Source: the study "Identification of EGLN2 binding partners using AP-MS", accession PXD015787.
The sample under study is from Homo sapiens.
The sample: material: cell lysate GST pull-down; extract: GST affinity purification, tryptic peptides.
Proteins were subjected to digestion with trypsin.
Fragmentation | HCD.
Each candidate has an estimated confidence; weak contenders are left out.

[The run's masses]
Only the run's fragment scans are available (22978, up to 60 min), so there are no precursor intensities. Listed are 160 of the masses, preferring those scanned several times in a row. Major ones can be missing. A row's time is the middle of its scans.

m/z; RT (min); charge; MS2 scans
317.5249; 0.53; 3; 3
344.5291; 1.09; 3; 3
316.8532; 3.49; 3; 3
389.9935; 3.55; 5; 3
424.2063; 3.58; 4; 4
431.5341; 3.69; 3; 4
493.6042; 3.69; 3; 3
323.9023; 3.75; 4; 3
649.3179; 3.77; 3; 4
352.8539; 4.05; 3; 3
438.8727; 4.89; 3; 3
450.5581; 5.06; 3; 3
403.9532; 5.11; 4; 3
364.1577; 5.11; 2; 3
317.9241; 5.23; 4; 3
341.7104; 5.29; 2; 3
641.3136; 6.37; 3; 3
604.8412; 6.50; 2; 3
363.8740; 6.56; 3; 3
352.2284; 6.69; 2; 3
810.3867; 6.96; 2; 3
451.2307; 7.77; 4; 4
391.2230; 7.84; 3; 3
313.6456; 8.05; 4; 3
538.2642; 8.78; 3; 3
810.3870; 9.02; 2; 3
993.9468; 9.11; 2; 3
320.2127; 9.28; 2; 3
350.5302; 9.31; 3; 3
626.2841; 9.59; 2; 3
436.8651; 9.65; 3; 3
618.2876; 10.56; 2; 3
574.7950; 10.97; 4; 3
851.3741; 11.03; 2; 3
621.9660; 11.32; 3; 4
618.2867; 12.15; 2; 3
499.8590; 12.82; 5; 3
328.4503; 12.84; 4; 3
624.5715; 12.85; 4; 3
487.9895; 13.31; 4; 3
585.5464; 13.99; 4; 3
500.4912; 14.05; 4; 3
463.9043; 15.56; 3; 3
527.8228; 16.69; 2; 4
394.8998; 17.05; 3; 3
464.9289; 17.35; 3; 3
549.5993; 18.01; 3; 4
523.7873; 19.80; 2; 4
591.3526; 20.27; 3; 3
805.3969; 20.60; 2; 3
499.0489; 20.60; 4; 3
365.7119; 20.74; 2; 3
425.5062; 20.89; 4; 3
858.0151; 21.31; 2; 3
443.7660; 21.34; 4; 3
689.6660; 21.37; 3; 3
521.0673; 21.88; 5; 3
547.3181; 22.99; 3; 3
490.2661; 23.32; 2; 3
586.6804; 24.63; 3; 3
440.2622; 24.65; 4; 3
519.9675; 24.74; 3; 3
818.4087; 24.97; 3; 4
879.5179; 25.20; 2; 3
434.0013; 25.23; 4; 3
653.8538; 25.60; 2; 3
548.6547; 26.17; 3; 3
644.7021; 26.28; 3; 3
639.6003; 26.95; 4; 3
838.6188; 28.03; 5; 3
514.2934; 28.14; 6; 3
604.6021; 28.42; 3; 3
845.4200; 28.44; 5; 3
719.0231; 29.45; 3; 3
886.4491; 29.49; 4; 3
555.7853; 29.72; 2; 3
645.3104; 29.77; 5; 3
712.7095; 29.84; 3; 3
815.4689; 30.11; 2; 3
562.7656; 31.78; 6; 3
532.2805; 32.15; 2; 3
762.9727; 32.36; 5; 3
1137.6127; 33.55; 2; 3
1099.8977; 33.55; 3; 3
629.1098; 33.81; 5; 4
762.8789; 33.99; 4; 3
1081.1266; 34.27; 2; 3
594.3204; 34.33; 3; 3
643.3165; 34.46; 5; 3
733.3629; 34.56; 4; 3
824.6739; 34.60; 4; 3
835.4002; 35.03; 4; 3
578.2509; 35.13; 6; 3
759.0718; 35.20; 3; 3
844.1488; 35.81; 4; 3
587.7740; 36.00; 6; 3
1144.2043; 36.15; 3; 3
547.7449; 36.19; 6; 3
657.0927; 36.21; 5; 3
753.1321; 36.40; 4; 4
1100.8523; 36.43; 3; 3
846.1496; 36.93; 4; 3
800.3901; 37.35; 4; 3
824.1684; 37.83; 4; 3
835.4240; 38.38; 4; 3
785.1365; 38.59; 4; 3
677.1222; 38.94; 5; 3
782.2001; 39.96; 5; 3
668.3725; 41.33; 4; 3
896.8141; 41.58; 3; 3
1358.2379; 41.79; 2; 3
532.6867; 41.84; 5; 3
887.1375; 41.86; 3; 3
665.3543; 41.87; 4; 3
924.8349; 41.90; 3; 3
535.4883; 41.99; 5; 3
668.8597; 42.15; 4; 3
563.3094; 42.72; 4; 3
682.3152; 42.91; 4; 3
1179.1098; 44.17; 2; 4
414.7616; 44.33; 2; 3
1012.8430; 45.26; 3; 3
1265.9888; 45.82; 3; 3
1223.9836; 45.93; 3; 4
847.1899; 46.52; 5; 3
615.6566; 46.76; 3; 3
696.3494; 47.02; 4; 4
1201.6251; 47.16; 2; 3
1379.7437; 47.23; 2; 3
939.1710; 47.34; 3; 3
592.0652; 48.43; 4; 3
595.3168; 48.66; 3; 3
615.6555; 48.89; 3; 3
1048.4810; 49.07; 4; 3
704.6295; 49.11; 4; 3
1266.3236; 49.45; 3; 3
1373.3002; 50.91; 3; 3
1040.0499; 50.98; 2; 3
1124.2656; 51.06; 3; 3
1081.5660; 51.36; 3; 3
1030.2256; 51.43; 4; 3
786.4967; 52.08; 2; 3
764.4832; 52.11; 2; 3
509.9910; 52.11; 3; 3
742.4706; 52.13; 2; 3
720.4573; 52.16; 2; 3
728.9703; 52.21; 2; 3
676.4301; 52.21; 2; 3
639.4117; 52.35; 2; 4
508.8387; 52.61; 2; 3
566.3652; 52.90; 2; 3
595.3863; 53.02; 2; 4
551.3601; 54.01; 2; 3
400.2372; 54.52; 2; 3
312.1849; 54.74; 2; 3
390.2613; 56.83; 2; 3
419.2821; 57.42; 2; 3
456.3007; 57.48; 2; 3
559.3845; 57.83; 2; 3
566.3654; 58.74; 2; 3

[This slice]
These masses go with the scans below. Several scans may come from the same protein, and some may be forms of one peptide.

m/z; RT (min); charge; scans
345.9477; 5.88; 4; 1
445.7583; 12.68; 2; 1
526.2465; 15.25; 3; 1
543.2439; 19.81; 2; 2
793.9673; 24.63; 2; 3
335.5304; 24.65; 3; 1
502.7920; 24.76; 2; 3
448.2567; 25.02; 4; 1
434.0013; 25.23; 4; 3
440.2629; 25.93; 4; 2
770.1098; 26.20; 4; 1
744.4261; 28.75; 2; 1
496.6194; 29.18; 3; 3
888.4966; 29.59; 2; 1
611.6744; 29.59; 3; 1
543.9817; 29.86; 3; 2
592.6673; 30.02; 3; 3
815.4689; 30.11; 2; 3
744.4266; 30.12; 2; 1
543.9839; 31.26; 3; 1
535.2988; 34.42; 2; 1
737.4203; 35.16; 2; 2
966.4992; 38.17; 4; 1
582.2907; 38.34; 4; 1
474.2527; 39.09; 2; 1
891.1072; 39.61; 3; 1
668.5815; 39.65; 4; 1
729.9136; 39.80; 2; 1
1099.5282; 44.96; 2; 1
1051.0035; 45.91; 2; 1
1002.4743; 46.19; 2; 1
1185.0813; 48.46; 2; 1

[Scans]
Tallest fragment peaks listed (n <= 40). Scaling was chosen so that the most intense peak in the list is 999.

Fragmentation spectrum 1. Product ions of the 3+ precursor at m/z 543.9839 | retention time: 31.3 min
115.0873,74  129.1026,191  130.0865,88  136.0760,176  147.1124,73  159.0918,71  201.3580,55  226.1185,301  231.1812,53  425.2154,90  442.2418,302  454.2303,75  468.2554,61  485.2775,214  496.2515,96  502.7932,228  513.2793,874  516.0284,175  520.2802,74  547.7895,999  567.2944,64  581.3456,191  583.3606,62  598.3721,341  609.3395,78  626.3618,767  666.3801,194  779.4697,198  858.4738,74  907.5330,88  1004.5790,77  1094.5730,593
Matched peaks: [(147.11, "y1 +K"), (666.38, "y5"), (779.47, "y6 +I"), (907.53, "y7 +Q"), (1004.58, "y8 +P"), (502.79, "y8^2"), (442.24, "b3 +[Carbamyl]-RIE"), (513.28, "b4 +A"), (626.36, "b5 +I"), (129.10, "y1-H2O"), (130.09, "y1-NH3"), (425.22, "b3-NH3"), (496.25, "b4-NH3"), (609.34, "b5-NH3"), (598.37, "a5"), (226.12, "int PQ"), (454.23, "int PQID"), (520.28, "int IDKY"), (136.08, "imm. Y")]
Top candidate: [Carbamyl]-RIEAIPQIDKYLK
Assignment confidence: high, 90%
Runners-up: n/a
Protein: Glutathione S-transferase class-mu 26 kDa isozyme (P08515, Schistosoma japonicum)

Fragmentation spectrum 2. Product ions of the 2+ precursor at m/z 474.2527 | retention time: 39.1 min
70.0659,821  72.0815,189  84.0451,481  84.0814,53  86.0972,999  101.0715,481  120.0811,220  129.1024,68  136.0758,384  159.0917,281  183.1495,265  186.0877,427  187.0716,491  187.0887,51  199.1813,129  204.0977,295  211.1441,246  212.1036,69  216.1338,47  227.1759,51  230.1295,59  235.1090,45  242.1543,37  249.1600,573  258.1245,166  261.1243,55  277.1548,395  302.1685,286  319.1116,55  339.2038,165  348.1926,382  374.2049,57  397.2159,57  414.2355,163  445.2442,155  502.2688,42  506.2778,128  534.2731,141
Matched peaks: [(204.10, "y2 +QG"), (414.24, "y4 +PL"), (277.15, "b2 +YI"), (348.19, "b3 +A"), (534.27, "b4 +W"), (186.09, "y2-H2O"), (187.07, "y2-NH3"), (249.16, "a2"), (506.28, "a4"), (183.15, "int PL-CO"), (211.14, "int PL"), (230.13, "int AW-CO"), (258.12, "int AW"), (339.20, "int PLQ"), (70.07, "imm. P"), (84.05, "imm. Q-NH3"), (86.10, "imm. L/I"), (101.07, "imm. Q"), (136.08, "imm. Y"), (159.09, "imm. W"), (187.09, "y2-H2O 13C")]
Top candidate: YIAWPLQG
Assignment confidence: high, 95%
Runners-up: n/a
Protein: Glutathione S-transferase class-mu 26 kDa isozyme (P08515, Schistosoma japonicum)

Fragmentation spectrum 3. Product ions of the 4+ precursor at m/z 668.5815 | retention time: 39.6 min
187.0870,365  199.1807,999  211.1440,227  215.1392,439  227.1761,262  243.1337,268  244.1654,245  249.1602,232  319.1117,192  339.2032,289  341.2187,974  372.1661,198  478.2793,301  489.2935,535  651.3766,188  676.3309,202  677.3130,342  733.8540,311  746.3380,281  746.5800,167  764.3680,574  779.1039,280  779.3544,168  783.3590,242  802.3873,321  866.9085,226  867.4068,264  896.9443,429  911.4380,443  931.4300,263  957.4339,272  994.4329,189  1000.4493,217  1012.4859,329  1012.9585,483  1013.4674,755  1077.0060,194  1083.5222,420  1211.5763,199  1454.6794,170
Matched peaks: [(244.17, "y2 +PK"), (341.22, "y3 +P"), (478.28, "y4 +H"), (764.37, "y8"), (911.44, "y9 +F"), (1012.49, "y10 +T"), (1083.52, "y11 +A"), (1211.58, "y12 +Q"), (1454.68, "y14 +GW"), (896.94, "y17^2 +PLQ"), (783.36, "y15-NH3^2"), (676.33, "b6-NH3"), (339.20, "int PLQ"), (372.17, "int QGW")]
Top candidate: SSK[Carbamyl]YIAWPLQGWQATFGGGDHPPK
Assignment confidence: very low, 35%
Runners-up: n/a
Protein: Glutathione S-transferase class-mu 26 kDa isozyme (P08515, Schistosoma japonicum), if the peptide is right

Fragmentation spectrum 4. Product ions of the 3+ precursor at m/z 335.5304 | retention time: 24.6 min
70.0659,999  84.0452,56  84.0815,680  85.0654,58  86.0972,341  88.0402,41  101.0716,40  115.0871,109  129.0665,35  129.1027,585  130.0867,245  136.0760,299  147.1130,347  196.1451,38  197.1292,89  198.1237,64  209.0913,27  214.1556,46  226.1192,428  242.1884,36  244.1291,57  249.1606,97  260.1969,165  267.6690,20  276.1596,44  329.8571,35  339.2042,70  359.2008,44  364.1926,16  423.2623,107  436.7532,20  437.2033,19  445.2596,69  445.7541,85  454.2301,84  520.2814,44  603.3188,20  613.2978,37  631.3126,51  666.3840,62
Matched peaks: [(147.11, "y1 +K"), (260.20, "y2 +L"), (423.26, "y3 +Y"), (666.38, "y5 +DK"), (226.12, "b2 +PQ"), (339.20, "b3 +I"), (454.23, "b4 +D"), (129.10, "y1-H2O"), (130.09, "y1-NH3"), (242.19, "y2-H2O"), (267.67, "y4-NH3^2"), (445.26, "y7-H2O^2"), (445.75, "y7-NH3^2"), (209.09, "b2-NH3"), (437.20, "b4-NH3"), (364.19, "b6-H2O^2"), (198.12, "a2"), (329.86, "precursor-NH3^3"), (244.13, "int DK"), (520.28, "int IDKY"), (70.07, "imm. P"), (84.05, "imm. Q-NH3"), (84.08, "imm. K-NH3"), (86.10, "imm. L/I"), (88.04, "imm. D"), (101.07, "imm. Q"), (136.08, "imm. Y")]
Top candidate: PQIDKYLK
Assignment confidence: very high, 99%
Runners-up: n/a
Protein: Glutathione S-transferase class-mu 26 kDa isozyme (P08515, Schistosoma japonicum)

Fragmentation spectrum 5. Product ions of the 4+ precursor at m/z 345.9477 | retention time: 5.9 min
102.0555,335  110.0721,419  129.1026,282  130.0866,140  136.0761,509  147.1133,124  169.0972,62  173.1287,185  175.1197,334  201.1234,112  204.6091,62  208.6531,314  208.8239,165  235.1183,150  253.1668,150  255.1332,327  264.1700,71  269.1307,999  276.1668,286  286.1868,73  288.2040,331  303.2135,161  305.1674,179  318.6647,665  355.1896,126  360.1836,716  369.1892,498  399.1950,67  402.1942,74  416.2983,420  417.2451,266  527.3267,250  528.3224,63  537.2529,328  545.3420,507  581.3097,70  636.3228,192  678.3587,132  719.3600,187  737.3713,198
Matched peaks: [(147.11, "y1 +K"), (303.21, "y2 +R"), (416.30, "y3 +L"), (208.65, "y3^2"), (545.34, "y4 +E"), (204.61, "b3^2 +HRN"), (537.25, "b4 +E"), (269.13, "b4^2"), (636.32, "b5 +V"), (318.66, "b5^2"), (737.37, "b6 +T"), (369.19, "b6^2"), (129.10, "y1-H2O"), (130.09, "y1-NH3"), (286.19, "y2-NH3"), (527.33, "y4-H2O"), (264.17, "y4-H2O^2"), (719.36, "b6-H2O"), (360.18, "b6-H2O^2"), (173.13, "int VT-CO"), (201.12, "int VT"), (102.06, "imm. E"), (110.07, "imm. H")]
Top candidate: HRNEVTVELRK
Assignment confidence: very high, 99%
Runners-up: n/a
Protein: Importin subunit alpha-4 (KPNA3, O00505)

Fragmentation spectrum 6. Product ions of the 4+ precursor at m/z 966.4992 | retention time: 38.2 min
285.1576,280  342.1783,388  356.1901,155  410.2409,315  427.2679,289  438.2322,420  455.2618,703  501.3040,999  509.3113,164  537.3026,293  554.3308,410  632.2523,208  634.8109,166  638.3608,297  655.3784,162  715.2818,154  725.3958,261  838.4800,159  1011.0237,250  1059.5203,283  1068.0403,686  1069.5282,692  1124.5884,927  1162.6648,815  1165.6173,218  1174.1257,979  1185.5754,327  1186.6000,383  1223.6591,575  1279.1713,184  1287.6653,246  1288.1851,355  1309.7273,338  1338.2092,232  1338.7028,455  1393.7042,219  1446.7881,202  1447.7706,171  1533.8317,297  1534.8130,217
Matched peaks: [(501.30, "y4"), (638.36, "y5 +H"), (725.40, "y6 +S"), (838.48, "y7 +L"), (1162.66, "y10 +PNL"), (1309.73, "y11 +F"), (1446.79, "y12 +H"), (1533.83, "y13 +S"), (1011.02, "y17^2"), (1068.04, "y18^2 +N"), (1124.59, "y19^2 +L"), (1174.13, "y20^2 +V"), (1223.66, "y21^2 +V"), (1338.21, "y23^2 +TQ"), (342.18, "b4"), (455.26, "b5 +I"), (554.33, "b6 +V"), (655.38, "b7 +T"), (1185.58, "b12"), (1059.52, "y18-NH3^2"), (1279.17, "y22-NH3^2"), (438.23, "b5-NH3"), (537.30, "b6-NH3"), (427.27, "a5"), (285.16, "int GNI"), (1338.70, "y23^2 13C")]
Top candidate: AVGNIVTGTDEQTQVVLNC[Carbamidomethyl]DVLSHFPNLLSHPKEK with an M+3 precursor
Assignment confidence: very high, 98%
Runners-up: n/a
Protein: Importin subunit alpha-4 (KPNA3, O00505)

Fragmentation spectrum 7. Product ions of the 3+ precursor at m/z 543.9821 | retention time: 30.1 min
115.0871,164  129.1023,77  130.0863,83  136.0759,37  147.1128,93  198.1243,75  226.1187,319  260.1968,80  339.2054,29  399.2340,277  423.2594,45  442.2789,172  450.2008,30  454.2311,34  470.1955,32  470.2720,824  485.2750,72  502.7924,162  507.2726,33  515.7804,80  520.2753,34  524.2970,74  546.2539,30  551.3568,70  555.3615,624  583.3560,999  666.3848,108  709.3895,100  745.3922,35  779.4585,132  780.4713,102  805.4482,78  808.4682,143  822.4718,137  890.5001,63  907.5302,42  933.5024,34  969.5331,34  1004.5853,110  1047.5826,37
Against scan 4, the neutral mass is about 625.36 Da heavier. The peaks in common include that scan's y1, y2 and y3.
Matched peaks: [(147.11, "y1 +K"), (260.20, "y2 +L"), (423.26, "y3 +Y"), (709.39, "y5 +DK[Carbamyl]"), (822.47, "y6 +I"), (1047.58, "y8 +PQ"), (524.30, "y8^2"), (399.23, "b3 +RIE"), (470.27, "b4 +A"), (583.36, "b5 +I"), (808.47, "b7 +PQ"), (129.10, "y1-H2O"), (130.09, "y1-NH3"), (805.45, "y6-NH3"), (933.50, "y7-NH3"), (515.78, "y8-NH3^2"), (442.28, "a4"), (555.36, "a5"), (780.47, "a7"), (198.12, "int PQ-CO"), (226.12, "int PQ"), (339.21, "int IPQ"), (450.20, "int DK[Carbamyl]Y"), (454.23, "int PQID"), (136.08, "imm. Y")]
Top candidate: RIEAIPQIDK[Carbamyl]YLK
Assignment confidence: moderate, 65%
Runners-up: n/a
Protein: Glutathione S-transferase class-mu 26 kDa isozyme (P08515, Schistosoma japonicum), if the peptide is right

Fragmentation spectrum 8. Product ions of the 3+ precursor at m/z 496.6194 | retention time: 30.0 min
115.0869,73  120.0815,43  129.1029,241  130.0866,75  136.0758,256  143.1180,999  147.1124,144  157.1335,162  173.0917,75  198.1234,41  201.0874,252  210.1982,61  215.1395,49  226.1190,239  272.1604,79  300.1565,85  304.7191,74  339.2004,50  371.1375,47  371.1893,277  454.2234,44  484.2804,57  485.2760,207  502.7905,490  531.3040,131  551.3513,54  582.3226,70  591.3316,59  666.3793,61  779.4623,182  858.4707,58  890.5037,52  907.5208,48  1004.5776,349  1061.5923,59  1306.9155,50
Against scan 1, the neutral mass is about 142.09 Da lighter. The peaks in common include scan 1's y1, y5, y6, y7, y8 and y8^2. Moved by the same mass: that scan's b3 to 300.16 (b2 here), b4 to 371.19 (b3 here), b5 to 484.28 (b4 here).
Matched peaks: [(147.11, "y1 +K"), (551.35, "y4 +KYL"), (666.38, "y5 +D"), (779.46, "y6 +I"), (907.52, "y7 +Q"), (1004.58, "y8 +P"), (502.79, "y8^2"), (300.16, "b2 +[Carbamidomethyl]-IE"), (371.19, "b3 +A"), (484.28, "b4 +I"), (129.10, "y1-H2O"), (130.09, "y1-NH3"), (890.50, "y7-NH3"), (143.12, "a1"), (272.16, "a2"), (173.09, "int EA-CO"), (198.12, "int PQ-CO"), (201.09, "int EA"), (226.12, "int PQ"), (339.20, "int IPQ"), (582.32, "int PQIDK"), (136.08, "imm. Y")]
Top candidate: [Carbamidomethyl]-IEAIPQIDKYLK
Assignment confidence: moderate, 65%
Runners-up: IE[Carbamidomethyl]AIPQIDKYLK, very low, 5%
Protein: Glutathione S-transferase class-mu 26 kDa isozyme (P08515, Schistosoma japonicum), if the peptide is right

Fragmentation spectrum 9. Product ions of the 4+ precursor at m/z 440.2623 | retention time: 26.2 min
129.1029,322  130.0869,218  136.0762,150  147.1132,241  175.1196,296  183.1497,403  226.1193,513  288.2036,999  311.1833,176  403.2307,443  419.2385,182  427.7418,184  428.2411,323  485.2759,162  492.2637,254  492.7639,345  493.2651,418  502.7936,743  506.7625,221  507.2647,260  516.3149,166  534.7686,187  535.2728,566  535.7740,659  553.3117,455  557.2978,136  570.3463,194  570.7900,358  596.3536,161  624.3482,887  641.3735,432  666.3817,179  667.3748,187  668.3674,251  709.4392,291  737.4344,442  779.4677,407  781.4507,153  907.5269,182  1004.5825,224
Matched peaks: [(175.12, "y1 +R"), (624.35, "y6"), (737.43, "y7 +I"), (1004.58, "y10 +GPL"), (502.79, "y10^2"), (183.15, "a2")]
Top candidate: LPNKTISGPLIPPASPR
Assignment confidence: low, 60%
Runners-up: n/a
Protein: WAS/WASL-interacting protein family member 3 (WIPF3, A6NGB9), if the peptide is right

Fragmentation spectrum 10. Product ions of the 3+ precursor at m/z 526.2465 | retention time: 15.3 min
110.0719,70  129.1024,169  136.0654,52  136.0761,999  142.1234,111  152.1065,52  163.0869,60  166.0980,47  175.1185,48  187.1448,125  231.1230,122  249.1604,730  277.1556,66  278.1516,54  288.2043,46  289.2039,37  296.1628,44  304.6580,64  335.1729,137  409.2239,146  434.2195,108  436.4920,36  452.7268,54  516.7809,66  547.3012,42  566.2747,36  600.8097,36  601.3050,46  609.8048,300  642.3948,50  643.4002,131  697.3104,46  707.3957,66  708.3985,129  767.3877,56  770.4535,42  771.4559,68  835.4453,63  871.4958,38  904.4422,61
Matched peaks: no ion series assigned
Top candidate: unassigned

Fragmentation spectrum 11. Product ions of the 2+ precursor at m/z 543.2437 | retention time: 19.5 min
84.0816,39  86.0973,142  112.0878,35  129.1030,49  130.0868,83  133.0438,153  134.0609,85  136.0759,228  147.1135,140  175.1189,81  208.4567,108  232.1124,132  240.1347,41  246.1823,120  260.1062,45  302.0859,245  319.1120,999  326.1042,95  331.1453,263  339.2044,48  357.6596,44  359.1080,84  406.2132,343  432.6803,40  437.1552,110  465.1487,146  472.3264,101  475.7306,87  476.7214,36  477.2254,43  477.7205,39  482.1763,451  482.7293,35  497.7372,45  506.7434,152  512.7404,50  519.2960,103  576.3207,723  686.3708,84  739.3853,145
Matched peaks: no ion series assigned
Top candidate: unassigned

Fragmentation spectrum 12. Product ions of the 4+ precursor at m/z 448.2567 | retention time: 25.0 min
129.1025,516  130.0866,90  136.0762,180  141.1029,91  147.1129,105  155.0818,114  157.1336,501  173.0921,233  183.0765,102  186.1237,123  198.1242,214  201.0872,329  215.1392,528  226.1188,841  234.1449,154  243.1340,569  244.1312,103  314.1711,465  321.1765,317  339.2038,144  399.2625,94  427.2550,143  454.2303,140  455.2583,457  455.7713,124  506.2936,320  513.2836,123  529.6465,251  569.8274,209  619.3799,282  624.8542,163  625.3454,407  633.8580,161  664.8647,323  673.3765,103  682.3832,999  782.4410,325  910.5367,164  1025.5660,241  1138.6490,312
Matched peaks: [(147.11, "y1 +K"), (234.14, "y2 +S"), (321.18, "y3 +S"), (506.29, "y4 +K[Carbamidomethyl]"), (619.38, "y5 +L"), (782.44, "y6 +Y"), (910.54, "y7 +K"), (455.77, "y7^2"), (1025.57, "y8 +D"), (513.28, "y8^2"), (1138.65, "y9 +I"), (569.83, "y9^2"), (633.86, "y10^2 +Q"), (682.38, "y11^2 +P"), (455.26, "y11^3"), (243.13, "b2 +IE"), (314.17, "b3 +A"), (427.26, "b4 +I"), (129.10, "y1-H2O"), (130.09, "y1-NH3"), (624.85, "y10-H2O^2"), (625.35, "y10-NH3^2"), (673.38, "y11-H2O^2"), (215.14, "a2"), (399.26, "a4"), (173.09, "int EA-CO"), (183.08, "int EA-H2O"), (198.12, "int PQ-CO"), (201.09, "int EA"), (226.12, "int PQ"), (244.13, "int DK"), (339.20, "int IPQ"), (454.23, "int PQID"), (136.08, "imm. Y")]
Top candidate: IEAIPQIDKYLK[Carbamidomethyl]SSK
Assignment confidence: moderate, 75%
Runners-up: n/a
Protein: Glutathione S-transferase class-mu 26 kDa isozyme (P08515, Schistosoma japonicum), if the peptide is right

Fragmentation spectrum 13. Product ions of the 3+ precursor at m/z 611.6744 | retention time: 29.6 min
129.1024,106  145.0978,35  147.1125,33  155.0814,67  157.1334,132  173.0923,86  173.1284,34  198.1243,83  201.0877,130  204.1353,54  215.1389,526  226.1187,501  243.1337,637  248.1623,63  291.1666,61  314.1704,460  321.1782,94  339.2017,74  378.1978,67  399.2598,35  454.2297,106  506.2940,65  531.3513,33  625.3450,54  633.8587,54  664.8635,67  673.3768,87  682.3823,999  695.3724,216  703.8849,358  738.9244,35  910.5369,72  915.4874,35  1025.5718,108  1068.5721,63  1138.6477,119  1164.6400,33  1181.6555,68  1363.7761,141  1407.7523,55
Matched peaks: [(147.11, "y1 +K"), (321.18, "y3 +SS"), (1068.57, "y8"), (1181.66, "y9 +I"), (703.88, "y11^2 +PQ"), (243.13, "b2 +IE"), (314.17, "b3 +A"), (129.10, "y1-H2O"), (695.37, "y11-NH3^2"), (506.29, "b5-H2O"), (633.86, "b11-H2O^2"), (215.14, "a2"), (173.09, "int EA-CO"), (198.12, "int PQ-CO"), (201.09, "int EA"), (226.12, "int PQ"), (339.20, "int IPQ"), (454.23, "int PQID")]
Top candidate: IEAIPQIDKYLK[Succinyl]SSK
Assignment confidence: low, 50%
Runners-up: IEAIPQIDK[Succinyl]YLKSSK, very low, 35%
Protein: Glutathione S-transferase class-mu 26 kDa isozyme (P08515, Schistosoma japonicum)

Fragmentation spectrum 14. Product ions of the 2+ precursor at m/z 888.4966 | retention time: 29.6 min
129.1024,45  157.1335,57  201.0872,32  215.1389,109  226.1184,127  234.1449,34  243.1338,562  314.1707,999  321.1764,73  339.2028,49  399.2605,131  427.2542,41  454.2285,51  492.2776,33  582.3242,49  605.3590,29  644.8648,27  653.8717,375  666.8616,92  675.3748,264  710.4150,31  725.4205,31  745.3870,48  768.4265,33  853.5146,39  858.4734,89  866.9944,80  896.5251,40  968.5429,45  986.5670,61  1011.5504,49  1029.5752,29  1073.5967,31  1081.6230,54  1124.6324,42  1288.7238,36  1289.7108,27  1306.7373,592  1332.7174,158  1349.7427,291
Matched peaks: [(234.14, "y2 +SK"), (321.18, "y3 +S"), (492.28, "y4 +K[Carbamyl]"), (605.36, "y5 +L"), (768.43, "y6 +Y"), (896.53, "y7 +K"), (1011.55, "y8 +D"), (1124.63, "y9 +I"), (1349.74, "y11 +PQ"), (675.37, "y11^2"), (243.13, "b2 +IE"), (314.17, "b3 +A"), (427.25, "b4 +I"), (129.10, "y1-H2O"), (1332.72, "y11-NH3"), (666.86, "y11-NH3^2"), (215.14, "a2"), (399.26, "a4"), (201.09, "int EA"), (226.12, "int PQ"), (339.20, "int IPQ"), (454.23, "int PQID"), (582.32, "int PQIDK"), (745.39, "int PQIDKY")]
Top candidate: IEAIPQIDKYLK[Carbamyl]SSK
Assignment confidence: high, 90%
Runners-up: n/a
Protein: Glutathione S-transferase class-mu 26 kDa isozyme (P08515, Schistosoma japonicum)

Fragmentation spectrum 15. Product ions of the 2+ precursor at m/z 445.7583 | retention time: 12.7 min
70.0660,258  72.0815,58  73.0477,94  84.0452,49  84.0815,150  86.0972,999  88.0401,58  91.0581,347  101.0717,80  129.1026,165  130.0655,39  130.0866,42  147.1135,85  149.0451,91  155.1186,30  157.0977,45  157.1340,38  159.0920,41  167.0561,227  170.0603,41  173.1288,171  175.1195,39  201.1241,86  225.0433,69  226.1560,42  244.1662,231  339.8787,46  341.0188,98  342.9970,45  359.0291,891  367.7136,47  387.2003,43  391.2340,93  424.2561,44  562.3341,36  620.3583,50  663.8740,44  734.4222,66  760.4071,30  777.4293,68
Matched peaks: [(147.11, "y1 +K"), (244.17, "y2 +P"), (391.23, "y3 +F"), (562.33, "y4 +K[Carbamyl]"), (777.43, "y6 +SQ"), (201.12, "b2 +LS"), (129.10, "y1-H2O"), (130.09, "y1-NH3"), (226.16, "y2-H2O"), (760.41, "y6-NH3"), (173.13, "a2"), (387.20, "int SQK[Carbamyl]"), (70.07, "imm. P"), (84.05, "imm. Q-NH3"), (84.08, "imm. K-NH3"), (86.10, "imm. L/I"), (101.07, "imm. Q")]
Top candidate: LSQK[Carbamyl]FPK
Assignment confidence: high, 85%
Runners-up: [Carbamyl]-LSQKFPK, very low, 5%
Protein: Albumin (ALB, P02769, Bos taurus), a common contaminant

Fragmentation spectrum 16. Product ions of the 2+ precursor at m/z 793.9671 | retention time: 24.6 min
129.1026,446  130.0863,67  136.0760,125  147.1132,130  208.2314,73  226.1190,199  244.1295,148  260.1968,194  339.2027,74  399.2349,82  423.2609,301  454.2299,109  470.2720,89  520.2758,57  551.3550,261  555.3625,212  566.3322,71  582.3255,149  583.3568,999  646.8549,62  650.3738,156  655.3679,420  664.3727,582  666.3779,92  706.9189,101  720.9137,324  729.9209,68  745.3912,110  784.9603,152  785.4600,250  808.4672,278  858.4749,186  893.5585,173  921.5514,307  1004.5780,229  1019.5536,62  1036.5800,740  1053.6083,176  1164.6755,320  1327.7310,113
Relative to scan 1, this peptide measures about 43.01 Da lighter. The peaks in common include scan 1's y1, y5 and y8. Moved by the same mass: that scan's b3 to 399.23, b4 to 470.27, b5 to 583.36.
Matched peaks: [(147.11, "y1 +K"), (260.20, "y2 +L"), (423.26, "y3 +Y"), (551.36, "y4 +K"), (666.38, "y5 +D"), (1004.58, "y8 +PQI"), (399.23, "b3 +RIE"), (470.27, "b4 +A"), (583.36, "b5 +I"), (808.47, "b7 +PQ"), (921.55, "b8 +I"), (1036.58, "b9 +D"), (1164.68, "b10 +K"), (1327.73, "b11 +Y"), (664.37, "b11^2"), (720.91, "b12^2 +L"), (129.10, "y1-H2O"), (130.09, "y1-NH3"), (650.37, "y11-H2O^2"), (566.33, "b5-NH3"), (1019.55, "b9-NH3"), (655.37, "b11-H2O^2"), (555.36, "a5"), (893.56, "a8"), (784.96, "precursor-H2O^2"), (785.46, "precursor-NH3^2"), (226.12, "int PQ"), (244.13, "int DK"), (339.20, "int IPQ"), (454.23, "int PQID"), (520.28, "int IDKY"), (582.33, "int PQIDK"), (745.39, "int PQIDKY"), (136.08, "imm. Y")]
Top candidate: RIEAIPQIDKYLK
Assignment confidence: very high, 99%
Runners-up: n/a
Protein: Glutathione S-transferase class-mu 26 kDa isozyme (P08515, Schistosoma japonicum)

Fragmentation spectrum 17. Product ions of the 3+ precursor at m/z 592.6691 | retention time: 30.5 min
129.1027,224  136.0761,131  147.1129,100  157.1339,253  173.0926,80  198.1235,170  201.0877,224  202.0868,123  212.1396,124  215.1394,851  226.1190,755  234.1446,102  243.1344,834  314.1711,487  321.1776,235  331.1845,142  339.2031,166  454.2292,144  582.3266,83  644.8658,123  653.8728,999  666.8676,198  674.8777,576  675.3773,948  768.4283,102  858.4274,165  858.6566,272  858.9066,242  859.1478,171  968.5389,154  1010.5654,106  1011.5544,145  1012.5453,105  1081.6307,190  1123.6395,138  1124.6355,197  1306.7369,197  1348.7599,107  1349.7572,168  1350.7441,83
Same neutral mass as scan 14, in a different charge state. Recurring here: that scan's b3, y2, y3, y6, y8, y9, y11 and y11^2.
Matched peaks: [(147.11, "y1 +K"), (234.14, "y2 +S"), (321.18, "y3 +S"), (768.43, "y6 +YLK[Carbamyl]"), (1011.55, "y8 +DK"), (1124.64, "y9 +I"), (1349.76, "y11 +PQ"), (675.38, "y11^2"), (243.13, "b2 +IE"), (314.17, "b3 +A"), (129.10, "y1-H2O"), (666.87, "y11-NH3^2"), (215.14, "a2"), (173.09, "int EA-CO"), (198.12, "int PQ-CO"), (201.09, "int EA"), (226.12, "int PQ"), (339.20, "int IPQ"), (454.23, "int PQID"), (582.33, "int PQIDK"), (136.08, "imm. Y")]
Top candidate: IEAIPQIDKYLK[Carbamyl]SSK
Assignment confidence: high, 85%
Runners-up: n/a
Protein: Glutathione S-transferase class-mu 26 kDa isozyme (P08515, Schistosoma japonicum)

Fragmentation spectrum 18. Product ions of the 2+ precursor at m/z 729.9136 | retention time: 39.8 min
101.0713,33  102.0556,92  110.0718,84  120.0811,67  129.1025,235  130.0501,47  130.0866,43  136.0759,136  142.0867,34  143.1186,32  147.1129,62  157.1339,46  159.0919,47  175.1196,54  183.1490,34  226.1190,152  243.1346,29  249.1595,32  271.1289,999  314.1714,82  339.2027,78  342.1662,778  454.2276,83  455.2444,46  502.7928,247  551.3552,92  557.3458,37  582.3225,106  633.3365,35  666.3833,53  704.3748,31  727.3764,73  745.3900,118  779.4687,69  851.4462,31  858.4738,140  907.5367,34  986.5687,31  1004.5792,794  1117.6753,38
Compared with scan 16, the neutral mass is about 128.11 Da lighter. Recurring here: that scan's y1, y4, y5 and y8. Shifted by that mass: that scan's b3 to 271.13 (b2 here), b4 to 342.17 (b3 here).
Matched peaks: [(147.11, "y1 +K"), (551.36, "y4 +KYL"), (666.38, "y5 +D"), (779.47, "y6 +I"), (1004.58, "y8 +PQ"), (502.79, "y8^2"), (142.09, "b1 +[Formyl]-I"), (271.13, "b2 +E"), (342.17, "b3 +A"), (129.10, "y1-H2O"), (130.09, "y1-NH3"), (986.57, "y8-H2O"), (243.13, "a2"), (314.17, "a3"), (226.12, "int PQ"), (339.20, "int IPQ"), (454.23, "int PQID"), (582.32, "int PQIDK"), (745.39, "int PQIDKY"), (101.07, "imm. Q"), (102.06, "imm. E"), (136.08, "imm. Y")]
Top candidate: [Formyl]-IEAIPQIDKYLK
Assignment confidence: high, 85%
Runners-up: n/a
Protein: Glutathione S-transferase class-mu 26 kDa isozyme (P08515, Schistosoma japonicum)

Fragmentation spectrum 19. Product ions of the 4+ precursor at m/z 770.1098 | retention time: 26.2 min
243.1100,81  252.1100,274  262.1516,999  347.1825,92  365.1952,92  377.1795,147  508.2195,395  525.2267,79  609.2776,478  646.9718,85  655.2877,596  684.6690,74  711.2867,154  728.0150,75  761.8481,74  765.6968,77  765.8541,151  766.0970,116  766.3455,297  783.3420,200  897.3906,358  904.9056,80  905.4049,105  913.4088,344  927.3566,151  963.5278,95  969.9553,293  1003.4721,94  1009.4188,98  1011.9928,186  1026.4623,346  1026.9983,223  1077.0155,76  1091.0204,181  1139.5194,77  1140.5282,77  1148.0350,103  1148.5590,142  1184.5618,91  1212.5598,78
Matched peaks: [(262.15, "y2 +SR"), (377.18, "y3 +D"), (508.22, "y4 +M"), (655.29, "y5 +F"), (783.34, "y6 +Q"), (897.39, "y7 +N"), (1139.52, "y9 +LE"), (1011.99, "y16^2"), (252.11, "b2 +HN"), (365.20, "b3 +L"), (525.23, "b4 +C[Carbamidomethyl]"), (711.29, "b6 +GE"), (927.36, "b8 +SE"), (913.41, "b15^2"), (609.28, "b15^3"), (969.96, "b16^2 +I"), (646.97, "b16^3"), (684.67, "b17^3 +L"), (1091.02, "b18^2 +E"), (1148.04, "b19^2 +N"), (765.70, "b19^3"), (1003.47, "y16-NH3^2"), (347.18, "b3-H2O"), (904.91, "b15-NH3^2"), (765.85, "precursor-NH3^4"), (243.11, "int NQ"), (905.40, "b15-NH3^2 13C"), (1140.53, "y9 13C")]
Top candidate: HNLC[Carbamidomethyl]GESEKEQIREDILENQFMDSR
Assignment confidence: very high, 99%
Runners-up: n/a
Protein: Glutathione S-transferase Mu 2 (GSTM2, P28161)

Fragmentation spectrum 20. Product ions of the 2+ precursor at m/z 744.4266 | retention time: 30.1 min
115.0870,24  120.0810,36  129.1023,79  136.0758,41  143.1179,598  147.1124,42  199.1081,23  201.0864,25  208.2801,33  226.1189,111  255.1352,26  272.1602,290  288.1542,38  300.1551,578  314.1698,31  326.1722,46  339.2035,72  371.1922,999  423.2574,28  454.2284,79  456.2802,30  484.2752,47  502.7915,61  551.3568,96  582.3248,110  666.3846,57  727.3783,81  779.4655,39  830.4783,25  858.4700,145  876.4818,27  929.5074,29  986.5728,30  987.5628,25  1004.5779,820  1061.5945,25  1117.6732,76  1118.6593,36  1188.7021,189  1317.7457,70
Against scan 18, the neutral mass is about 29.03 Da heavier. Recurring here: that scan's y1, y4, y5, y6, y8 and y8^2. Moved by the same mass: that scan's b2 to 300.16, b3 to 371.19.
Matched peaks: [(147.11, "y1 +K"), (423.26, "y3 +YL"), (551.36, "y4 +K"), (666.38, "y5 +D"), (779.47, "y6 +I"), (1004.58, "y8 +PQ"), (502.79, "y8^2"), (1117.67, "y9 +I"), (1188.70, "y10 +A"), (1317.75, "y11 +E"), (300.16, "b2 +[Carbamidomethyl]-IE"), (371.19, "b3 +A"), (484.28, "b4 +I"), (129.10, "y1-H2O"), (986.57, "y8-H2O"), (987.56, "y8-NH3"), (143.12, "a1"), (272.16, "a2"), (456.28, "a4"), (201.09, "int EA"), (226.12, "int PQ"), (314.17, "int EAI"), (339.20, "int IPQ"), (454.23, "int PQID"), (582.32, "int PQIDK"), (136.08, "imm. Y")]
Top candidate: [Carbamidomethyl]-IEAIPQIDKYLK
Assignment confidence: high, 85%
Runners-up: n/a
Protein: Glutathione S-transferase class-mu 26 kDa isozyme (P08515, Schistosoma japonicum)

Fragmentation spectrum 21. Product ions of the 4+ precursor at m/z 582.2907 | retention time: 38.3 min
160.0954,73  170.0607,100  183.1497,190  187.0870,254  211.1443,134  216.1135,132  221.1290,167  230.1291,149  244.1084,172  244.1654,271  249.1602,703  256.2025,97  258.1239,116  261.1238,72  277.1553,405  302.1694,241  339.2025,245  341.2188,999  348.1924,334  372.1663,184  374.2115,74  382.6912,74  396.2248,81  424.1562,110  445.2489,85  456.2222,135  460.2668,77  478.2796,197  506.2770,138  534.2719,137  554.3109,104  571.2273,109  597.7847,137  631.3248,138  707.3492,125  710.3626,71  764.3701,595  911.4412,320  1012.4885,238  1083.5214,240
Against scan 2, this peptide measures about 1378.64 Da heavier. Recurring here: that scan's b2, b3 and b4.
Matched peaks: [(244.17, "y2 +PK"), (341.22, "y3 +P"), (478.28, "y4 +H"), (160.10, "y4^3"), (707.35, "y7 +GGD"), (764.37, "y8 +G"), (382.69, "y8^2"), (911.44, "y9 +F"), (456.22, "y9^2"), (1012.49, "y10 +T"), (1083.52, "y11 +A"), (277.16, "b2 +YI"), (348.19, "b3 +A"), (534.27, "b4 +W"), (631.32, "b5 +P"), (460.27, "y4-H2O"), (597.78, "y12-NH3^2"), (249.16, "a2"), (506.28, "a4"), (183.15, "int PL-CO"), (211.14, "int PL"), (216.11, "int GW-CO"), (230.13, "int AW-CO"), (244.11, "int GW"), (258.12, "int AW"), (339.20, "int PLQ"), (372.17, "int QGW"), (396.22, "int PLQG"), (710.36, "int PLQGWQ")]
Top candidate: YIAWPLQGWQATFGGGDHPPK
Assignment confidence: very high, 99%
Runners-up: n/a
Protein: Glutathione S-transferase class-mu 26 kDa isozyme (P08515, Schistosoma japonicum)

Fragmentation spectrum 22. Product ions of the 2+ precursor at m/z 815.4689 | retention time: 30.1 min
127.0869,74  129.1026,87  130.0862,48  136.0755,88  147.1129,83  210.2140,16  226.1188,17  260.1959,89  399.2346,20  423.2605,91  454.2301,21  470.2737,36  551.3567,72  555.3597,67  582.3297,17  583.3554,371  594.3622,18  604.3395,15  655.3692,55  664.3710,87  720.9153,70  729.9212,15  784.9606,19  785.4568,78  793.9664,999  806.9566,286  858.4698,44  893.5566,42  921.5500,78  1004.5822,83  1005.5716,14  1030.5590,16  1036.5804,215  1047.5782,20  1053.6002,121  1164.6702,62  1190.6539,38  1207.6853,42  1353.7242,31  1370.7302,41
Compared with scan 16, the neutral mass is about 43.00 Da heavier. Recurring here: that scan's b3, b4, b5, b8, b9, y1, y2 and y3. Shifted by that mass: scan 16's b10 to 1207.69, b11 to 1370.73, y4 to 594.36, y8 to 1047.58.
Matched peaks: [(147.11, "y1 +K"), (260.20, "y2 +L"), (423.26, "y3 +Y"), (594.36, "y4 +K[Carbamyl]"), (1047.58, "y8"), (399.23, "b3 +RIE"), (470.27, "b4 +A"), (583.36, "b5 +I"), (921.55, "b8 +PQI"), (1036.58, "b9 +D"), (1207.69, "b10 +K[Carbamyl]"), (604.34, "b10^2"), (1370.73, "b11 +Y"), (129.10, "y1-H2O"), (130.09, "y1-NH3"), (1030.56, "y8-NH3"), (1190.65, "b10-NH3"), (1353.72, "b11-NH3"), (555.36, "a5"), (893.56, "a8"), (806.96, "precursor-NH3^2"), (226.12, "int PQ"), (454.23, "int PQID"), (136.08, "imm. Y")]
Top candidate: RIEAIPQIDK[Carbamyl]YLK
Assignment confidence: high, 90%
Runners-up: n/a
Protein: Glutathione S-transferase class-mu 26 kDa isozyme (P08515, Schistosoma japonicum)

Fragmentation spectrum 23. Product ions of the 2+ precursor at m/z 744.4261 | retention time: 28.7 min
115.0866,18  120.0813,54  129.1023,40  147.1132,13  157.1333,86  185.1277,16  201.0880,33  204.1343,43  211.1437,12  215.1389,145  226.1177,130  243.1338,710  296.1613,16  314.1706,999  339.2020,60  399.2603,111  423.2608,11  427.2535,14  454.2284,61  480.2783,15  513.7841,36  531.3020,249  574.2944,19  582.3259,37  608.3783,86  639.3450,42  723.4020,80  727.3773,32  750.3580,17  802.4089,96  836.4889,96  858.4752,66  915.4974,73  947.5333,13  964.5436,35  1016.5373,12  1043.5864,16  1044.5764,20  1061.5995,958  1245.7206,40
Relative to scan 14, the neutral mass is about 288.14 Da lighter. Shared peaks include that scan's b2, b3 and b4. Moved by the same mass, divided by the ion's charge: that scan's y7 to 608.38 (y4 here), y8 to 723.40 (y5 here), y9 to 836.49 (y6 here), y11 to 1061.60 (y8 here), y11^2 to 531.30 (y8^2 here).
Matched peaks: [(147.11, "y1 +K"), (423.26, "y3 +YL"), (608.38, "y4 +K[Carbamidomethyl]"), (723.40, "y5 +D"), (836.49, "y6 +I"), (964.54, "y7 +Q"), (1061.60, "y8 +P"), (531.30, "y8^2"), (1245.72, "y10 +AI"), (243.13, "b2 +IE"), (314.17, "b3 +A"), (427.25, "b4 +I"), (129.10, "y1-H2O"), (1043.59, "y8-H2O"), (1044.58, "y8-NH3"), (296.16, "b3-H2O"), (215.14, "a2"), (399.26, "a4"), (157.13, "int AI-CO"), (185.13, "int AI"), (201.09, "int EA"), (211.14, "int IP"), (226.12, "int PQ"), (339.20, "int IPQ"), (454.23, "int PQID"), (639.35, "int PQIDK[Carbamidomethyl]"), (802.41, "int PQIDK[Carbamidomethyl]Y")]
Top candidate: IEAIPQIDK[Carbamidomethyl]YLK
Assignment confidence: moderate, 70%
Runners-up: n/a
Protein: Glutathione S-transferase class-mu 26 kDa isozyme (P08515, Schistosoma japonicum), if the peptide is right

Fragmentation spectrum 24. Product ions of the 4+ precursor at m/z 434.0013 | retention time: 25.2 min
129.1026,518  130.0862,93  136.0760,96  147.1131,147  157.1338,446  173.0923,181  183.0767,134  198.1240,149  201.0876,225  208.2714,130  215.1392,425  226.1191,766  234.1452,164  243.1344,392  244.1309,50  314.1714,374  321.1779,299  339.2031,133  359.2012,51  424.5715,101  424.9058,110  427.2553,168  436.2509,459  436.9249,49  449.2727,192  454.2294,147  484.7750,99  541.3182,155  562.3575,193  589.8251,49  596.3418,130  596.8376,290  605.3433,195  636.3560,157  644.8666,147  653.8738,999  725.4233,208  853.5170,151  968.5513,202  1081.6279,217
Against scan 14, this peptide measures about 43.00 Da lighter. The peaks in common include scan 14's b2, b3, b4, y2 and y3. Moved by the same mass: that scan's y4 to 449.27, y5 to 562.36, y6 to 725.42, y7 to 853.52, y8 to 968.55.
Matched peaks: [(147.11, "y1 +K"), (234.15, "y2 +S"), (321.18, "y3 +S"), (449.27, "y4 +K"), (562.36, "y5 +L"), (725.42, "y6 +Y"), (853.52, "y7 +K"), (968.55, "y8 +D"), (484.78, "y8^2"), (1081.63, "y9 +I"), (541.32, "y9^2"), (605.34, "y10^2 +Q"), (653.87, "y11^2 +P"), (436.25, "y11^3"), (243.13, "b2 +IE"), (314.17, "b3 +A"), (427.26, "b4 +I"), (129.10, "y1-H2O"), (130.09, "y1-NH3"), (596.34, "y10-H2O^2"), (596.84, "y10-NH3^2"), (644.87, "y11-H2O^2"), (215.14, "a2"), (173.09, "int EA-CO"), (183.08, "int EA-H2O"), (198.12, "int PQ-CO"), (201.09, "int EA"), (226.12, "int PQ"), (244.13, "int DK"), (339.20, "int IPQ"), (454.23, "int PQID"), (136.08, "imm. Y")]
Top candidate: IEAIPQIDKYLKSSK
Assignment confidence: very high, 99%
Runners-up: n/a
Protein: Glutathione S-transferase class-mu 26 kDa isozyme (P08515, Schistosoma japonicum)

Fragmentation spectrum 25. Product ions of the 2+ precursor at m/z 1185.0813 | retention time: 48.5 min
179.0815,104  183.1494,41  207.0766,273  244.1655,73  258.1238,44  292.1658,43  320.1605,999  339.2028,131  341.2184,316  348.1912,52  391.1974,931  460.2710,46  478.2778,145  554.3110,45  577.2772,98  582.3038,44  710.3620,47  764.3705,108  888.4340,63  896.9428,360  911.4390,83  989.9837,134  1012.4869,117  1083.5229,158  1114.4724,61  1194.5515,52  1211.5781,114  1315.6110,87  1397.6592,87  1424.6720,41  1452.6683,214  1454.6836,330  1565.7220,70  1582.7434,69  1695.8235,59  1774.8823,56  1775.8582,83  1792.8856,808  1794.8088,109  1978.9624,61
Against scan 21, this peptide measures about 43.01 Da heavier. Recurring here: that scan's y2, y3, y4, y8, y9, y10 and y11. Shifted by that mass: that scan's b2 to 320.16, b3 to 391.20, b4 to 577.28.
Matched peaks: [(244.17, "y2 +PK"), (341.22, "y3 +P"), (478.28, "y4 +H"), (764.37, "y8"), (911.44, "y9 +F"), (1012.49, "y10 +T"), (1083.52, "y11 +A"), (1211.58, "y12 +Q"), (1397.66, "y13 +W"), (1454.68, "y14 +G"), (1582.74, "y15 +Q"), (1695.82, "y16 +L"), (1792.89, "y17 +P"), (896.94, "y17^2"), (1978.96, "y18 +W"), (989.98, "y18^2"), (207.08, "b1 +[Carbamyl]-Y"), (320.16, "b2 +I"), (391.20, "b3 +A"), (577.28, "b4 +W"), (1194.55, "y12-NH3"), (1565.72, "y15-NH3"), (1774.88, "y17-H2O"), (1775.86, "y17-NH3"), (888.43, "y17-NH3^2"), (179.08, "a1"), (292.17, "a2"), (258.12, "int AW"), (339.20, "int PLQ"), (582.30, "int PLQGW"), (710.36, "int PLQGWQ")]
Top candidate: [Carbamyl]-YIAWPLQGWQATFGGGDHPPK
Assignment confidence: high, 90%
Runners-up: n/a
Protein: Glutathione S-transferase class-mu 26 kDa isozyme (P08515, Schistosoma japonicum)

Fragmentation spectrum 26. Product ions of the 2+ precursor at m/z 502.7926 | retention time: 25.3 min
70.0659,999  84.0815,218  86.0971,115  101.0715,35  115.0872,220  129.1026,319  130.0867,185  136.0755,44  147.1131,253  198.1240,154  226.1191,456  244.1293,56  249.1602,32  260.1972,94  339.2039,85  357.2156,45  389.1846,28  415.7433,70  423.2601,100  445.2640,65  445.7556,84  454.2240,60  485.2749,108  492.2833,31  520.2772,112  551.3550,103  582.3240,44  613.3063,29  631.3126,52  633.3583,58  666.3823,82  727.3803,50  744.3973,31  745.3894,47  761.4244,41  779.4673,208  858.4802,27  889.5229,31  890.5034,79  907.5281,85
The same neutral mass as scan 4, at another charge. Recurring here: scan 4's b2, b3, y1, y2, y3 and y5.
Matched peaks: [(147.11, "y1 +K"), (260.20, "y2 +L"), (423.26, "y3 +Y"), (551.36, "y4 +K"), (666.38, "y5 +D"), (779.47, "y6 +I"), (907.53, "y7 +Q"), (226.12, "b2 +PQ"), (339.20, "b3 +I"), (582.32, "b5 +DK"), (745.39, "b6 +Y"), (858.48, "b7 +L"), (129.10, "y1-H2O"), (130.09, "y1-NH3"), (889.52, "y7-H2O"), (890.50, "y7-NH3"), (445.26, "y7-H2O^2"), (445.76, "y7-NH3^2"), (727.38, "b6-H2O"), (198.12, "a2"), (244.13, "int DK"), (357.22, "int IDK"), (485.27, "int QIDK"), (520.28, "int IDKY"), (70.07, "imm. P"), (84.08, "imm. K-NH3"), (86.10, "imm. L/I"), (101.07, "imm. Q"), (136.08, "imm. Y")]
Top candidate: PQIDKYLK
Assignment confidence: very high, 99%
Runners-up: n/a
Protein: Glutathione S-transferase class-mu 26 kDa isozyme (P08515, Schistosoma japonicum)

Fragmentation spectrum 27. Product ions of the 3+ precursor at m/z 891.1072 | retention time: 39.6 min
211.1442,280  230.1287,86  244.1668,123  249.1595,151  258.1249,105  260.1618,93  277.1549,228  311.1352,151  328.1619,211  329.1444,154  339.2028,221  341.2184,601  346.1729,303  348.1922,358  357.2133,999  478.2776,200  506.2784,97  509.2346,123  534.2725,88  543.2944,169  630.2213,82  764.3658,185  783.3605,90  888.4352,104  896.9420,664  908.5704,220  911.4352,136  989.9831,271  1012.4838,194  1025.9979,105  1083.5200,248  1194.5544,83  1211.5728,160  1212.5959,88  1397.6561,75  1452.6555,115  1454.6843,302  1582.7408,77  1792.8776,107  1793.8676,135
Against scan 25, the neutral mass is about 302.15 Da heavier. Recurring here: that scan's y11, y12, y13, y14, y15, y17, y17^2 and y18^2. Moved by the same mass: that scan's b1 to 509.23 (b4 here).
Matched peaks: [(244.17, "y2 +PK"), (341.22, "y3 +P"), (478.28, "y4 +H"), (764.37, "y8"), (911.44, "y9 +F"), (1012.48, "y10 +T"), (1083.52, "y11 +A"), (1211.57, "y12 +Q"), (1397.66, "y13 +W"), (1454.68, "y14 +G"), (1582.74, "y15 +Q"), (1792.88, "y17 +PL"), (896.94, "y17^2"), (989.98, "y18^2 +W"), (346.17, "b3 +SSK[Carbamyl]"), (509.23, "b4 +Y"), (1194.55, "y12-NH3"), (783.36, "y15-NH3^2"), (888.44, "y17-NH3^2"), (328.16, "b3-H2O"), (329.14, "b3-NH3"), (211.14, "int PL"), (230.13, "int AW-CO"), (249.16, "int YI-CO"), (258.12, "int AW"), (277.15, "int YI"), (339.20, "int PLQ"), (348.19, "int YIA"), (534.27, "int YIAW"), (1793.87, "y17 13C")]
Top candidate: SSK[Carbamyl]YIAWPLQGWQATFGGGDHPPK
Assignment confidence: moderate, 80%
Runners-up: [Carbamyl]-SSKYIAWPLQGWQATFGGGDHPPK, very low, 5%
Protein: Glutathione S-transferase class-mu 26 kDa isozyme (P08515, Schistosoma japonicum)

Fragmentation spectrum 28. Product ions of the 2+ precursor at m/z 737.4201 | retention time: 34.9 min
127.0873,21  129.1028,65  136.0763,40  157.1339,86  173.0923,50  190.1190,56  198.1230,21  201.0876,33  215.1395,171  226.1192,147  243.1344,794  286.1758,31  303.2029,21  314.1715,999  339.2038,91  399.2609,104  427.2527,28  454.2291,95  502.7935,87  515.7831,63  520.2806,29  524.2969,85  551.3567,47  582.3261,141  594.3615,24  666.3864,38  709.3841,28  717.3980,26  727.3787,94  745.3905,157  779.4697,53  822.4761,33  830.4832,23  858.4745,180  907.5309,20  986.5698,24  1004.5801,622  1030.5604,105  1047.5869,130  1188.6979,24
Matched peaks: no ion series assigned
Top candidate: no peptide assigned

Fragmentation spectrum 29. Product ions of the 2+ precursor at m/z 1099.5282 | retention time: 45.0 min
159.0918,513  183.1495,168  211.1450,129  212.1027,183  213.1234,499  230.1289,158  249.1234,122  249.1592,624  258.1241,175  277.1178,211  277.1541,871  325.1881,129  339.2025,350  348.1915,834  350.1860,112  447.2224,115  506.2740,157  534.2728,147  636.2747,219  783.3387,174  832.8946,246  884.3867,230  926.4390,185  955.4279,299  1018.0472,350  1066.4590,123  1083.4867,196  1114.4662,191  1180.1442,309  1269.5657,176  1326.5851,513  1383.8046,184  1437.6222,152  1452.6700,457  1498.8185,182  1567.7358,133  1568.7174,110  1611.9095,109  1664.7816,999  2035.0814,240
Against scan 21, the neutral mass is about 128.09 Da lighter. Recurring here: that scan's b2, b3 and b4. Moved by the same mass: that scan's y3 to 213.12 (y2 here), y4 to 350.19 (y3 here), y8 to 636.27 (y7 here), y9 to 783.34 (y8 here), y10 to 884.39 (y9 here).
Matched peaks: [(213.12, "y2 +PP"), (350.19, "y3 +H"), (636.27, "y7"), (783.34, "y8 +F"), (884.39, "y9 +T"), (955.43, "y10 +A"), (1083.49, "y11 +Q"), (1269.57, "y12 +W"), (1326.59, "y13 +G"), (1567.74, "y15 +LQ"), (1664.78, "y16 +P"), (832.89, "y16^2"), (277.15, "b2 +YI"), (348.19, "b3 +A"), (534.27, "b4 +W"), (1066.46, "y11-NH3"), (1437.62, "y14-NH3"), (249.16, "a2"), (506.27, "a4"), (183.15, "int PL-CO"), (211.15, "int PL"), (230.13, "int AW-CO"), (249.12, "int TF"), (258.12, "int AW"), (339.20, "int PLQ"), (159.09, "imm. W")]
Top candidate: YIAWPLQGWQATFGGGDHPP
Assignment confidence: very high, 99%
Runners-up: n/a
Protein: Glutathione S-transferase class-mu 26 kDa isozyme (P08515, Schistosoma japonicum)

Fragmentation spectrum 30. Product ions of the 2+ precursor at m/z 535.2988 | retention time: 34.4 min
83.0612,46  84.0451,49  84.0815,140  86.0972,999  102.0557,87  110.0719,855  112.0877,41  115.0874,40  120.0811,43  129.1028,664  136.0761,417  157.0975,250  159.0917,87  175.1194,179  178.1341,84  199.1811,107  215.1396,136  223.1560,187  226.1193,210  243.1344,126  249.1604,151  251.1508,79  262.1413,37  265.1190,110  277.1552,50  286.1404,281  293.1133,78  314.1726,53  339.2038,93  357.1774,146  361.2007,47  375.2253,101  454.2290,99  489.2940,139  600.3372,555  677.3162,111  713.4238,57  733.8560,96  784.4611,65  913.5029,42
Matched peaks: [(262.14, "y2 +DK"), (375.23, "y3 +I"), (600.34, "y5 +PQ"), (713.42, "y6 +I"), (784.46, "y7 +A"), (913.50, "y8 +E"), (157.10, "b1 +[Carbamyl]-I"), (286.14, "b2 +E"), (357.18, "b3 +A"), (129.10, "a1"), (226.12, "int PQ"), (314.17, "int EAI"), (339.20, "int IPQ"), (454.23, "int PQID"), (84.05, "imm. E-H2O"), (84.08, "imm. K-NH3"), (86.10, "imm. L/I"), (102.06, "imm. E")]
Top candidate: [Carbamyl]-IEAIPQIDK
Assignment confidence: high, 90%
Runners-up: n/a
Protein: Glutathione S-transferase class-mu 26 kDa isozyme (P08515, Schistosoma japonicum)

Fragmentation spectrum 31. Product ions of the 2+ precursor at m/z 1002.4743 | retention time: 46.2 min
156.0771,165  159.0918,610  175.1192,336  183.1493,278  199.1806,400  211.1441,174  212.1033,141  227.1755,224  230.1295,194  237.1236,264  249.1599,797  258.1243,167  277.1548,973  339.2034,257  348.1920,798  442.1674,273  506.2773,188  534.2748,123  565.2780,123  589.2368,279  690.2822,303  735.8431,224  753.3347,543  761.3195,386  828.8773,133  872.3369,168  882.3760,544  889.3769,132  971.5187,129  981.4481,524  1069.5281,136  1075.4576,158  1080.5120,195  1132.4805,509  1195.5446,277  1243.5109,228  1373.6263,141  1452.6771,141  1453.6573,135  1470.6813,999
Compared with scan 29, this peptide measures about 194.11 Da lighter. The peaks in common include scan 29's b2, b3 and b4. Moved by the same mass: that scan's y3 to 156.08 (y1 here), y7 to 442.17 (y5 here), y8 to 589.24 (y6 here), y9 to 690.28 (y7 here), y10 to 761.32 (y8 here).
Matched peaks: [(156.08, "y1 +H"), (442.17, "y5"), (589.24, "y6 +F"), (690.28, "y7 +T"), (761.32, "y8 +A"), (889.38, "y9 +Q"), (1075.46, "y10 +W"), (1132.48, "y11 +G"), (1373.63, "y13 +LQ"), (1470.68, "y14 +P"), (735.84, "y14^2"), (828.88, "y15^2 +W"), (277.15, "b2 +YI"), (348.19, "b3 +A"), (534.27, "b4 +W"), (1243.51, "y12-NH3"), (1452.68, "y14-H2O"), (1453.66, "y14-NH3"), (249.16, "a2"), (506.28, "a4"), (183.15, "int PL-CO"), (211.14, "int PL"), (230.13, "int AW-CO"), (258.12, "int AW"), (339.20, "int PLQ"), (159.09, "imm. W")]
Top candidate: YIAWPLQGWQATFGGGDH
Assignment confidence: very high, 99%
Runners-up: n/a
Protein: Glutathione S-transferase class-mu 26 kDa isozyme (P08515, Schistosoma japonicum)

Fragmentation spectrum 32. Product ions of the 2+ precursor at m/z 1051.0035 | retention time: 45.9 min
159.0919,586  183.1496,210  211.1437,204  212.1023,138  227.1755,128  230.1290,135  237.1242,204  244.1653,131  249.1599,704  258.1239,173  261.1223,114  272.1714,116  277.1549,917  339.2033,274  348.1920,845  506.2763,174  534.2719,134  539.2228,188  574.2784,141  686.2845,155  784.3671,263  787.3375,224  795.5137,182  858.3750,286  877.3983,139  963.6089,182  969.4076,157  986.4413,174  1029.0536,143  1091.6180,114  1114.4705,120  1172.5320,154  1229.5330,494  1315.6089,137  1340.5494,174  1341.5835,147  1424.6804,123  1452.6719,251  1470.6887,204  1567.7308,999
Compared with scan 29, this peptide measures about 97.05 Da lighter. The peaks in common include scan 29's b2, b3 and b4. Shifted by that mass: scan 29's y7 to 539.22 (y6 here), y8 to 686.28 (y7 here), y9 to 787.34 (y8 here), y10 to 858.38 (y9 here), y11 to 986.44 (y10 here).
Matched peaks: [(539.22, "y6"), (686.28, "y7 +F"), (787.34, "y8 +T"), (858.38, "y9 +A"), (986.44, "y10 +Q"), (1229.53, "y12 +GW"), (1470.69, "y14 +LQ"), (1567.73, "y15 +P"), (784.37, "y15^2"), (877.40, "y16^2 +W"), (277.15, "b2 +YI"), (348.19, "b3 +A"), (534.27, "b4 +W"), (969.41, "y10-NH3"), (1452.67, "y14-H2O"), (249.16, "a2"), (506.28, "a4"), (183.15, "int PL-CO"), (211.14, "int PL"), (230.13, "int AW-CO"), (258.12, "int AW"), (339.20, "int PLQ"), (159.09, "imm. W")]
Top candidate: YIAWPLQGWQATFGGGDHP
Assignment confidence: very high, 99%
Runners-up: n/a
Protein: Glutathione S-transferase class-mu 26 kDa isozyme (P08515, Schistosoma japonicum)

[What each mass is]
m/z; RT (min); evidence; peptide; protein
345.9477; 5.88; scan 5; HRNEVTVELRK; KPNA3
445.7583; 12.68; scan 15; LSQK[Carbamyl]FPK (site uncertain); ALB of Bos taurus, a contaminant
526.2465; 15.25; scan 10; unassigned; -
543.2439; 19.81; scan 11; unassigned; -
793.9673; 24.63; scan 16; RIEAIPQIDKYLK; Glutathione S-transferase class-mu 26 kDa isozyme (P08515)
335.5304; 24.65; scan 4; PQIDKYLK; Glutathione S-transferase class-mu 26 kDa isozyme (P08515)
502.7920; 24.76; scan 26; PQIDKYLK; Glutathione S-transferase class-mu 26 kDa isozyme (P08515)
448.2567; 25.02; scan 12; IEAIPQIDKYLK[Carbamidomethyl]SSK (uncertain); Glutathione S-transferase class-mu 26 kDa isozyme (P08515), if the peptide is right
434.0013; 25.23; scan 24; IEAIPQIDKYLKSSK; Glutathione S-transferase class-mu 26 kDa isozyme (P08515)
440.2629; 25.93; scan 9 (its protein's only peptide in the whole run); LPNKTISGPLIPPASPR (uncertain); WIPF3, if the peptide is right (rests on one peptide)
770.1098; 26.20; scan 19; HNLC[Carbamidomethyl]GESEKEQIREDILENQFMDSR; GSTM2
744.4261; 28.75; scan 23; IEAIPQIDK[Carbamidomethyl]YLK (uncertain); Glutathione S-transferase class-mu 26 kDa isozyme (P08515), if the peptide is right
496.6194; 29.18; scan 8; [Carbamidomethyl]-IEAIPQIDKYLK (uncertain); Glutathione S-transferase class-mu 26 kDa isozyme (P08515), if the peptide is right
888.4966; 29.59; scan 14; IEAIPQIDKYLK[Carbamyl]SSK; Glutathione S-transferase class-mu 26 kDa isozyme (P08515)
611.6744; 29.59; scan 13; IEAIPQIDKYLK[Succinyl]SSK (site uncertain); Glutathione S-transferase class-mu 26 kDa isozyme (P08515)
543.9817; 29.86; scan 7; RIEAIPQIDK[Carbamyl]YLK (uncertain); Glutathione S-transferase class-mu 26 kDa isozyme (P08515), if the peptide is right
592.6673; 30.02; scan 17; IEAIPQIDKYLK[Carbamyl]SSK; Glutathione S-transferase class-mu 26 kDa isozyme (P08515)
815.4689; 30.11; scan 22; RIEAIPQIDK[Carbamyl]YLK; Glutathione S-transferase class-mu 26 kDa isozyme (P08515)
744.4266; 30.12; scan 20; [Carbamidomethyl]-IEAIPQIDKYLK; Glutathione S-transferase class-mu 26 kDa isozyme (P08515)
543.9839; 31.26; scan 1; [Carbamyl]-RIEAIPQIDKYLK; Glutathione S-transferase class-mu 26 kDa isozyme (P08515)
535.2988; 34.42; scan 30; [Carbamyl]-IEAIPQIDK; Glutathione S-transferase class-mu 26 kDa isozyme (P08515)
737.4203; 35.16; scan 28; unassigned; -
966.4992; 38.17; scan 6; AVGNIVTGTDEQTQVVLNC[Carbamidomethyl]DVLSHFPNLLSHPKEK with an M+3 precursor; KPNA3
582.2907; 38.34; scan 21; YIAWPLQGWQATFGGGDHPPK; Glutathione S-transferase class-mu 26 kDa isozyme (P08515)
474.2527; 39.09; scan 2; YIAWPLQG; Glutathione S-transferase class-mu 26 kDa isozyme (P08515)
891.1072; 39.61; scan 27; SSK[Carbamyl]YIAWPLQGWQATFGGGDHPPK (site uncertain); Glutathione S-transferase class-mu 26 kDa isozyme (P08515)
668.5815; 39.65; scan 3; SSK[Carbamyl]YIAWPLQGWQATFGGGDHPPK (only a guess); Glutathione S-transferase class-mu 26 kDa isozyme (P08515), if the peptide is right
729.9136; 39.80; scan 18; [Formyl]-IEAIPQIDKYLK; Glutathione S-transferase class-mu 26 kDa isozyme (P08515)
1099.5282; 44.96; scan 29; YIAWPLQGWQATFGGGDHPP; Glutathione S-transferase class-mu 26 kDa isozyme (P08515)
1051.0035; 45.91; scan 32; YIAWPLQGWQATFGGGDHP; Glutathione S-transferase class-mu 26 kDa isozyme (P08515)
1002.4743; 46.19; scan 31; YIAWPLQGWQATFGGGDH; Glutathione S-transferase class-mu 26 kDa isozyme (P08515)
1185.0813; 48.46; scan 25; [Carbamyl]-YIAWPLQGWQATFGGGDHPPK; Glutathione S-transferase class-mu 26 kDa isozyme (P08515)

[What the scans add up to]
- Scans 1, 2, 4, 13, 14, 16, 17, 18, 20, 21, 22, 24, 25, 26, 27, 29, 30, 31 and 32: 11 peptides of Glutathione S-transferase class-mu 26 kDa isozyme (P08515, Schistosoma japonicum). These scans cover residues 182-218 of its 218 residues. Scans 3, 7, 8, 12 and 23 may belong here too.
- Scans 5 and 6: 2 peptides of Importin subunit alpha-4 (KPNA3, O00505). These scans cover residues 28-38 and 307-341 of its 521 residues.